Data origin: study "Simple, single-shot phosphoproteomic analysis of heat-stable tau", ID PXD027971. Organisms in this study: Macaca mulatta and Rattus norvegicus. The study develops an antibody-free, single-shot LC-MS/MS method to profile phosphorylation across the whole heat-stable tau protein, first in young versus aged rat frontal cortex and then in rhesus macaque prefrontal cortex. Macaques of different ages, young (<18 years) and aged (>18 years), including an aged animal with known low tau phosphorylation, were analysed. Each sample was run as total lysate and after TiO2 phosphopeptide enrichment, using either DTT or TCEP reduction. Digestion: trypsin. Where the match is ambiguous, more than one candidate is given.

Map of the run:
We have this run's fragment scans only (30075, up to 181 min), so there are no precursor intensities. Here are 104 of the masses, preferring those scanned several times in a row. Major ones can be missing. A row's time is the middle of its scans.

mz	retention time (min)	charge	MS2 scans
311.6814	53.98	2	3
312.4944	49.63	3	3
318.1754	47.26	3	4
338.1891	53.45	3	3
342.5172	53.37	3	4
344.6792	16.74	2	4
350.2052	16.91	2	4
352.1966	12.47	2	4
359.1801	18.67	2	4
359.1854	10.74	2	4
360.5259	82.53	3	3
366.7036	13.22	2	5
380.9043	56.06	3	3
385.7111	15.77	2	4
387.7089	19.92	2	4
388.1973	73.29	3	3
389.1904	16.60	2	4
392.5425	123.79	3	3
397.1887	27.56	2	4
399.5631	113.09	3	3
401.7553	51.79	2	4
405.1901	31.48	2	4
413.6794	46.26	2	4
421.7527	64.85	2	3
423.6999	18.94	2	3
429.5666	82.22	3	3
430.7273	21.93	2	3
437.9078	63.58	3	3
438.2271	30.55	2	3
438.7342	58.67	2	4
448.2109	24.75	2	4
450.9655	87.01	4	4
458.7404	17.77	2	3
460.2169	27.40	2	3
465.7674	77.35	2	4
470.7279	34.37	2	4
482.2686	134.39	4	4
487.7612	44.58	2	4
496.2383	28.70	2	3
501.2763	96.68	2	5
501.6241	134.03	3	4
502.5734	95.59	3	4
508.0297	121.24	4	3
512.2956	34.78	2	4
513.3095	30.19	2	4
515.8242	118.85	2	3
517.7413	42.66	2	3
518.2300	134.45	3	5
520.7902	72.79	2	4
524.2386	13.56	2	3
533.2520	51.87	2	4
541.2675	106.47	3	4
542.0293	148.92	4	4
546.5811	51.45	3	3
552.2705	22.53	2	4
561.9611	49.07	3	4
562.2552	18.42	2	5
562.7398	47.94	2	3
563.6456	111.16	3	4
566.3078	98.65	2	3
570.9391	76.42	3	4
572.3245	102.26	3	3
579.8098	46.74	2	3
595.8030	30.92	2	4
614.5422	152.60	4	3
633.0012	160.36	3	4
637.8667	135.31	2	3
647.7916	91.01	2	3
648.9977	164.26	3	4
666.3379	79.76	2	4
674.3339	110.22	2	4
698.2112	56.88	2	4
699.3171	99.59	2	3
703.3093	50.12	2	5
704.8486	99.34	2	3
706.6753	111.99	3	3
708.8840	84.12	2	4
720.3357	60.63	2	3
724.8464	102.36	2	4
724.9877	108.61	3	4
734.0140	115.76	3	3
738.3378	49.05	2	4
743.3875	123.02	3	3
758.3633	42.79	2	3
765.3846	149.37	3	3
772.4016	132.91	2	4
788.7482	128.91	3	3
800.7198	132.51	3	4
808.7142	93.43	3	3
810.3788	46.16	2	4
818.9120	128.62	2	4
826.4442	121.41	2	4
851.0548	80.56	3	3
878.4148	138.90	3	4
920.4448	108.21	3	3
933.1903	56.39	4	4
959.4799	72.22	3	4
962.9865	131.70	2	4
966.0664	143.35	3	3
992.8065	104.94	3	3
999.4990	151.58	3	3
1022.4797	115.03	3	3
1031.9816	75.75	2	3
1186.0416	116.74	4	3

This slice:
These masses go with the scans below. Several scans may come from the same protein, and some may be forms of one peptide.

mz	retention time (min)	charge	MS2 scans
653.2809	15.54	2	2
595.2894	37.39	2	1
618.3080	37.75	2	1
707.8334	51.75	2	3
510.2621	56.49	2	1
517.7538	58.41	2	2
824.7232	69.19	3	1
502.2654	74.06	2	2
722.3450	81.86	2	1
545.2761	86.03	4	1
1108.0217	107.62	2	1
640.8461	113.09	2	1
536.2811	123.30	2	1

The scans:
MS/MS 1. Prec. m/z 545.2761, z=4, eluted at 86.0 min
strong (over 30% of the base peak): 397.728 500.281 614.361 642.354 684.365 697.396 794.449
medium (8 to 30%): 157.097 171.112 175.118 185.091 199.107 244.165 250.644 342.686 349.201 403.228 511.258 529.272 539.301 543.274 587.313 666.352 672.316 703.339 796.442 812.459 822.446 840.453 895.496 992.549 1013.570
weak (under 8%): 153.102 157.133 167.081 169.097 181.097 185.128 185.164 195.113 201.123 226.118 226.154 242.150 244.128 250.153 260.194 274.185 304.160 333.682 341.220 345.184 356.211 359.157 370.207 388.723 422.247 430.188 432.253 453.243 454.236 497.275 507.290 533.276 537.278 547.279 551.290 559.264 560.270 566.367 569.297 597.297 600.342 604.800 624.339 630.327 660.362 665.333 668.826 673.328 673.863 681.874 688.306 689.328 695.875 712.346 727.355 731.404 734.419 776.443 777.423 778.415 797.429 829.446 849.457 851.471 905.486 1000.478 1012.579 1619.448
Best match: KDDALELQSHAQSAPSPVER
Probability: 99%
Fragment assignments: 175.118 = y1 | 304.160 = y2 | 403.228 = y3 | 500.281 = y4 | 250.644 = y4(2+) | 587.313 = y5 | 684.365 = y6 | 342.686 = y6(2+) | 244.128 = b2 | 359.157 = b3 | 430.188 = b4 | 543.274 = b5 | 672.316 = b6 | 604.800 = b11(2+) | 668.826 = b12(2+) | 712.346 = b13(2+) | 560.270 = b16(3+) | 569.297 = y5-H2O | 666.352 = y6-H2O | 333.682 = y6-H2O(2+) | 226.118 = b2-H2O | 703.339 = b13-H2O(2+)
Probable co-eluting peptide: KTDDVEATSSQPALALDERK [z=4] - 432.253 = y3 | 547.279 = y4 | 660.362 = y5 | 731.404 = y6 | 1012.579 = y9

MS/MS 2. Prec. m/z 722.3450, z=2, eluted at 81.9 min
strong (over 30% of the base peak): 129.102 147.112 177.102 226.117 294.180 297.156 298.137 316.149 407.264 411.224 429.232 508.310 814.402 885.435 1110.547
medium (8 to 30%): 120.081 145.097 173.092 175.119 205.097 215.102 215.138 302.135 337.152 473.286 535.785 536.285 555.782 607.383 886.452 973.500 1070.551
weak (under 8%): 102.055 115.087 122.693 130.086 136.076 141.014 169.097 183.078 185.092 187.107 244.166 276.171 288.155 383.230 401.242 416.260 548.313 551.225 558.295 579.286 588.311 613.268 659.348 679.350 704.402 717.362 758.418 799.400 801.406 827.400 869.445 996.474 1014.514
Best match: GFEPQAPEDLGQR
Probability: 99%
Fragment assignments: 175.119 = y1 | 473.286 = y4 | 588.311 = y5 | 717.362 = y6 | 814.402 = y7 | 885.435 = y8 | 1110.547 = y10 | 555.782 = y10(2+) | 205.097 = b2 | 996.474 = y9-NH3 | 613.268 = b6-NH3 | 177.102 = a2 | 297.156 = int(PQA) | 298.137 = int(APE) | 102.055 = Imm-E | 120.081 = Imm-F

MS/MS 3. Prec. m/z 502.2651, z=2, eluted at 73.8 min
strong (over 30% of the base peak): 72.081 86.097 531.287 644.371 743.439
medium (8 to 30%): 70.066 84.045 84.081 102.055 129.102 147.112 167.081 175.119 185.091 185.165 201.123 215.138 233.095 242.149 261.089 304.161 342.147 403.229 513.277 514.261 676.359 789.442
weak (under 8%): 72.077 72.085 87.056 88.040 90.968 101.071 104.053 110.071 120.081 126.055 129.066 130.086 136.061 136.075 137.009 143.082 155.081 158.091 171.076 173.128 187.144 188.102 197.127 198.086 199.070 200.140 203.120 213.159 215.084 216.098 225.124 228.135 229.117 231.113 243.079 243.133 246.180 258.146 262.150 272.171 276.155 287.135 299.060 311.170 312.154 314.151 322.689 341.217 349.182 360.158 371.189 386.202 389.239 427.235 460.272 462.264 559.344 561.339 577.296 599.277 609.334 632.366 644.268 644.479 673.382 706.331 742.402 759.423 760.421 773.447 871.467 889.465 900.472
Best match: EMVIQVER
Probability: 99%
Fragment assignments: 175.119 = y1 | 304.161 = y2 | 403.229 = y3 | 531.287 = y4 | 644.371 = y5 | 322.689 = y5(2+) | 743.439 = y6 | 261.089 = b2 | 360.158 = b3 | 158.091 = y1-NH3 | 287.135 = y2-NH3 | 386.202 = y3-NH3 | 513.277 = y4-H2O | 514.261 = y4-NH3 | 243.079 = b2-H2O | 342.147 = b3-H2O | 102.055 = a1 | 233.095 = a2 | 185.165 = int(VI-CO) | 200.140 = int(QV-CO) | 201.123 = int(VE-CO) | 203.120 = int(MV-CO) | 213.159 = int(VI) | 228.135 = int(QV) | 229.117 = int(VE) | 231.113 = int(MV) | 242.149 = int(IQ) | 341.217 = int(VIQ) | 72.081 = Imm-V | 84.045 = Imm-E-H2O | 86.097 = Imm-L/I | 101.071 = Imm-Q | 104.053 = Imm-M
Probable co-eluting peptide: NTIDVLSSR [z=2] - 216.098 = b2 | 262.150 = y2 | 349.182 = y3 | 462.264 = y4 | 676.359 = y6 | 789.442 = y7

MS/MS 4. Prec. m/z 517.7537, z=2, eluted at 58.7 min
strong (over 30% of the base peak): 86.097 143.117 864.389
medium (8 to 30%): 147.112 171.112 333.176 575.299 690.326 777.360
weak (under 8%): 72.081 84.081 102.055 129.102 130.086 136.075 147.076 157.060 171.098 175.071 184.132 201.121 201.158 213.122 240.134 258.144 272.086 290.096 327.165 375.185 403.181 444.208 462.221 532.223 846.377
Best match: GLSSDLEGEK
Probability: 99%
Fragment assignments: 147.112 = y1 | 333.176 = y3 | 462.221 = y4 | 575.299 = y5 | 690.326 = y6 | 777.360 = y7 | 864.389 = y8 | 171.112 = b2 | 258.144 = b3 | 129.102 = y1-H2O | 130.086 = y1-NH3 | 444.208 = y4-H2O | 846.377 = y8-H2O | 240.134 = b3-H2O | 327.165 = b4-H2O | 143.117 = a2 | 147.076 = int(SS-CO) | 157.060 = int(SS-H2O) | 175.071 = int(SS) | 201.121 = int(LS) | 272.086 = int(SSD-H2O) | 290.096 = int(SSD) | 403.181 = int(LSSD) | 84.081 = Imm-K-NH3 | 86.097 = Imm-L/I | 102.055 = Imm-E

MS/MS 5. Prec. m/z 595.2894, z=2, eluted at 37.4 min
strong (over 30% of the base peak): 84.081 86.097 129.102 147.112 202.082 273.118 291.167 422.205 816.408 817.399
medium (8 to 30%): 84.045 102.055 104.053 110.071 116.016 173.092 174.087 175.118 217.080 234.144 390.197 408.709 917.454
Best match: NSATPSELNEK
Probability: 99%
Fragment assignments: 147.112 = y1 | 390.197 = y3 | 816.408 = y7 | 408.709 = y7(2+) | 917.454 = y8 | 202.082 = b2 | 273.118 = b3 | 129.102 = y1-H2O | 174.087 = a2 | 173.092 = int(AT) | 217.080 = int(SE) | 84.045 = Imm-E-H2O | 84.081 = Imm-K-NH3 | 86.097 = Imm-L/I | 102.055 = Imm-E

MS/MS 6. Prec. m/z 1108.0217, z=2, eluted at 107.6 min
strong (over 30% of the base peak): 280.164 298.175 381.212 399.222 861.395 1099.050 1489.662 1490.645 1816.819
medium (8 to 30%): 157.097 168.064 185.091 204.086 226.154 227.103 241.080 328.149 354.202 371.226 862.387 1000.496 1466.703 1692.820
Best match: SPLTPETPSSEEVSYEFTSK
Probability: 90%
Fragment assignments: 861.395 = y7 | 1489.662 = y13 | 1816.819 = y16 | 185.091 = b2 | 298.175 = b3 | 399.222 = b4 | 280.164 = b3-H2O | 381.212 = b4-H2O | 157.097 = a2 | 371.226 = a4 | 227.103 = int(PE) | 328.149 = int(TPE)

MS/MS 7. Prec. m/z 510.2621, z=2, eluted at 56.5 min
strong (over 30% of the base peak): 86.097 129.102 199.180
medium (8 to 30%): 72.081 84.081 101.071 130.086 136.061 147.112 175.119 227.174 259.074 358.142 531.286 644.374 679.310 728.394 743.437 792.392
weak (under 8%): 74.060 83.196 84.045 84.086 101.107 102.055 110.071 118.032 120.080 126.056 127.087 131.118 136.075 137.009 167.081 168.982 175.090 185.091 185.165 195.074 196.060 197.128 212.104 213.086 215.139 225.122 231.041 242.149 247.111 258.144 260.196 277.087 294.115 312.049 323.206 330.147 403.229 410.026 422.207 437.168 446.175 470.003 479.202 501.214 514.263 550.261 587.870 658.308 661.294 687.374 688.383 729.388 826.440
Against scan 3, the neutral mass is about 15.99 Da heavier. Shared peaks include that scan's y1, y3, y4, y5 and y6. Shifted by that mass: scan 3's b2 to 277.087.
Best match: EM[Oxidation]VIQVER
Probability: 99%
Fragment assignments: 175.119 = y1 | 403.229 = y3 | 531.286 = y4 | 644.374 = y5 | 743.437 = y6 | 277.087 = b2 | 514.263 = y4-NH3 | 213.086 = b2-CH4SO | 259.074 = b2-H2O | 358.142 = b3-H2O | 102.055 = a1 | 72.081 = Imm-V | 84.045 = Imm-E-H2O | 86.097 = Imm-L/I | 101.071 = Imm-Q

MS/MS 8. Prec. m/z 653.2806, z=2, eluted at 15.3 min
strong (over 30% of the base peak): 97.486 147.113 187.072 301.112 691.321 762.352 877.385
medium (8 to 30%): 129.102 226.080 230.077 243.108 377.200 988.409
Best match: ADNQDAGQETEK
Probability: 99%
Fragment assignments: 147.113 = y1 | 377.200 = y3 | 691.321 = y6 | 762.352 = y7 | 877.385 = y8 | 187.072 = b2 | 301.112 = b3 | 129.102 = y1-H2O | 988.409 = y9-NH3 | 230.077 = int(DN) | 243.108 = int(NQ)

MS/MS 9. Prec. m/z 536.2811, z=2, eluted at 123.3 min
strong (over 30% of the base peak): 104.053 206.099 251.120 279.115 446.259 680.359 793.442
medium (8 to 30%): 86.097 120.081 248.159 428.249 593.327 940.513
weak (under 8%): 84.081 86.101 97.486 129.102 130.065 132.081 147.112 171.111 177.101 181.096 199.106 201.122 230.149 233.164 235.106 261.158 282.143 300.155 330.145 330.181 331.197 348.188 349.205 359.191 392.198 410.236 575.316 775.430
Best match: MFLSFPTTK
Probability: 99%
Fragment assignments: 147.112 = y1 | 248.159 = y2 | 349.205 = y3 | 446.259 = y4 | 593.327 = y5 | 680.359 = y6 | 793.442 = y7 | 940.513 = y8 | 279.115 = b2 | 392.198 = b3 | 129.102 = y1-H2O | 230.149 = y2-H2O | 331.197 = y3-H2O | 428.249 = y4-H2O | 575.316 = y5-H2O | 775.430 = y7-H2O | 251.120 = a2 | 171.111 = int(PT-CO) | 181.096 = int(PT-H2O) | 199.106 = int(PT) | 201.122 = int(LS) | 233.164 = int(FL-CO) | 235.106 = int(SF) | 261.158 = int(FL) | 282.143 = int(PTT-H2O) | 300.155 = int(PTT) | 330.181 = int(FLS-H2O) | 348.188 = int(FLS) | 84.081 = Imm-K-NH3 | 86.097 = Imm-L/I | 104.053 = Imm-M | 120.081 = Imm-F

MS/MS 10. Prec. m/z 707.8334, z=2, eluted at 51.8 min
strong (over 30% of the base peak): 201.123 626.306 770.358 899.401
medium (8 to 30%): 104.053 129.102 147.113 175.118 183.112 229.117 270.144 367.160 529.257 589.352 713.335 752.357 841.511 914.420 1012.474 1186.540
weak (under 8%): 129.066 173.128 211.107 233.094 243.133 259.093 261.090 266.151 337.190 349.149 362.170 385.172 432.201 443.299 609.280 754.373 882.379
Best match: EVSSLEGSPPPC[Carbamidomethyl]R
Probability: 99%
Fragment assignments: 175.118 = y1 | 432.201 = y3 | 529.257 = y4 | 626.306 = y5 | 713.335 = y6 | 770.358 = y7 | 899.401 = y8 | 1012.474 = y9 | 1186.540 = y11 | 229.117 = b2 | 609.280 = y5-NH3 | 752.357 = y7-H2O | 882.379 = y8-NH3 | 211.107 = b2-H2O | 385.172 = b4-H2O | 201.123 = a2 | 243.133 = int(LE)

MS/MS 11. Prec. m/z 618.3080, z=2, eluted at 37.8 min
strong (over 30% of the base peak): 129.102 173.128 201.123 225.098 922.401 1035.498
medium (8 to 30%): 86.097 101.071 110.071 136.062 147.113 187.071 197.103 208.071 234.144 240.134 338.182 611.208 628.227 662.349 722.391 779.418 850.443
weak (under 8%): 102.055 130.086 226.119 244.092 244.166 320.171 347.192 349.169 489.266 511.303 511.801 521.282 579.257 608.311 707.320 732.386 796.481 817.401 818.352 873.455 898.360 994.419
Best match: TVLSQQTEDSK
Probability: 99%
Fragment assignments: 147.113 = y1 | 234.144 = y2 | 349.169 = y3 | 579.257 = y5 | 707.320 = y6 | 922.401 = y8 | 1035.498 = y9 | 201.123 = b2 | 129.102 = y1-H2O | 130.086 = y1-NH3 | 818.352 = y7-NH3 | 173.128 = a2 | 86.097 = Imm-L/I | 101.071 = Imm-Q | 102.055 = Imm-E

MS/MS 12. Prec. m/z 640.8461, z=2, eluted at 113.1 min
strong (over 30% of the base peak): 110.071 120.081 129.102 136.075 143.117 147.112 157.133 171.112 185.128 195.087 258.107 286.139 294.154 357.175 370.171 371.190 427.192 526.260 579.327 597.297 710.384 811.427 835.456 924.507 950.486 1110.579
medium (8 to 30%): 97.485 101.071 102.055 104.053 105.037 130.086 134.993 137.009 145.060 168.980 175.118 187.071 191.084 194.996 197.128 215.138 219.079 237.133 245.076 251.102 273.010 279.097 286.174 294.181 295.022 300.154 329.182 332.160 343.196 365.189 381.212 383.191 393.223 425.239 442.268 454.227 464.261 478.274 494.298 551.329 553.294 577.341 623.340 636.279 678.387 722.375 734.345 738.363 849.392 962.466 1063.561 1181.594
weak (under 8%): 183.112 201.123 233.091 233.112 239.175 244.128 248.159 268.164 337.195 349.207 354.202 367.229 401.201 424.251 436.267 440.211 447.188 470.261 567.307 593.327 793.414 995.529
Best match: VADALTLAVGHVD
Probability: 99%
Fragment assignments: 233.112 = y2 | 370.171 = y3 | 427.192 = y4 | 526.260 = y5 | 597.297 = y6 | 710.384 = y7 | 811.427 = y8 | 924.507 = y9 | 1110.579 = y11 | 171.112 = b2 | 286.139 = b3 | 357.175 = b4 | 470.261 = b5 | 793.414 = y8-H2O | 553.294 = b6-H2O | 143.117 = a2 | 329.182 = a4 | 442.268 = a5 | 258.107 = int(ADA) | 268.164 = int(ALT-H2O) | 286.174 = int(ALT) | 294.154 = int(VGH) | 300.154 = int(DAL) | 365.189 = int(AVGH) | 371.190 = int(ADAL) | 393.223 = int(VGHV) | 401.201 = int(DALT) | 110.071 = Imm-H

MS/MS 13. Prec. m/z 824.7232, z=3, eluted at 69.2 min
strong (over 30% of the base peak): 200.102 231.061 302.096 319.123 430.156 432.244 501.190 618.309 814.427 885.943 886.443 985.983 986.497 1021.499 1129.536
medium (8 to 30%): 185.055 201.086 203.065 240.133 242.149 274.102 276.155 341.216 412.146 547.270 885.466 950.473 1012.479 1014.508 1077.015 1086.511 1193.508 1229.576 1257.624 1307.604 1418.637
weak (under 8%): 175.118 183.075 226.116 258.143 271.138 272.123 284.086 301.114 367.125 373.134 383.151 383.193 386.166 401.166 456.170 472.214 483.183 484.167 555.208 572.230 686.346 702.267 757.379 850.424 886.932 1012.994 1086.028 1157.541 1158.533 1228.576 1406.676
Best match: unidentified
Seems to contain ions of: DDAQAAEAEANKKDEAPVADGVEK [z=3] - 231.061 = b2 | 276.155 = y2 | 302.096 = b3 | 430.156 = b4 | 432.244 = y4 | 501.190 = b5 | 547.270 = y5 | 572.230 = b6 | 618.309 = y6 | 814.427 = y8 | 885.466 = y9 | 1014.508 = y10 | 1129.536 = y11 | 1257.624 = y12

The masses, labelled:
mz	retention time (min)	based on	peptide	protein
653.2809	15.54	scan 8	ADNQDAGQETEK	A kinase-anchoring proteins AKAP-5 and AKAP-12 calmodulin (CaM)-binding domain-containing protein (G7MQ44)
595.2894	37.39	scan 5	NSATPSELNEK	OPTN
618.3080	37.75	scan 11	TVLSQQTEDSK	Ankyrin-3 (G7N2F0)
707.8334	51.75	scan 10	EVSSLEGSPPPC[Carbamidomethyl]R	A kinase-anchoring proteins AKAP-5 and AKAP-12 calmodulin (CaM)-binding domain-containing protein (G7MQ44)
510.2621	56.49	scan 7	EM[Oxidation]VIQVER	A kinase-anchoring proteins AKAP-5 and AKAP-12 calmodulin (CaM)-binding domain-containing protein (G7MQ44)
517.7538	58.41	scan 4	GLSSDLEGEK	A kinase-anchoring proteins AKAP-5 and AKAP-12 calmodulin (CaM)-binding domain-containing protein (G7MQ44)
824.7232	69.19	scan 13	not assigned	-
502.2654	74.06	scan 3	EMVIQVER	A kinase-anchoring proteins AKAP-5 and AKAP-12 calmodulin (CaM)-binding domain-containing protein (G7MQ44)
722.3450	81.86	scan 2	GFEPQAPEDLGQR	GRINL1A
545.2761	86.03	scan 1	KDDALELQSHAQSAPSPVER	A kinase-anchoring proteins AKAP-5 and AKAP-12 calmodulin (CaM)-binding domain-containing protein (G7MQ44)
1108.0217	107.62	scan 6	SPLTPETPSSEEVSYEFTSK	Ankyrin-3 (G7N2F0)
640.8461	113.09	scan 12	VADALTLAVGHVD	HBA (or a close relative)
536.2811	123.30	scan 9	MFLSFPTTK	HBA (or a close relative)

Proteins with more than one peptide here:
- Scans 1, 3, 4, 7, 8 and 10: 5 peptides of A kinase-anchoring proteins AKAP-5 and AKAP-12 calmodulin (CaM)-binding domain-containing protein (EGK_15252, G7MQ44). These scans cover residues 1262-1289, 1334-1346, 1441-1450 and 1532-1543 of its 1729 residues.
- Scans 6 and 11: 2 peptides of Ankyrin-3 (EGK_19834, G7N2F0). These scans cover residues 2676-2686 and 3165-3184 of its 4376 residues.
- Scans 9 and 12: 2 peptides of Hemoglobin subunit alpha (HBA, P63108). These scans cover residues 33-41 and 63-75 of its 142 residues.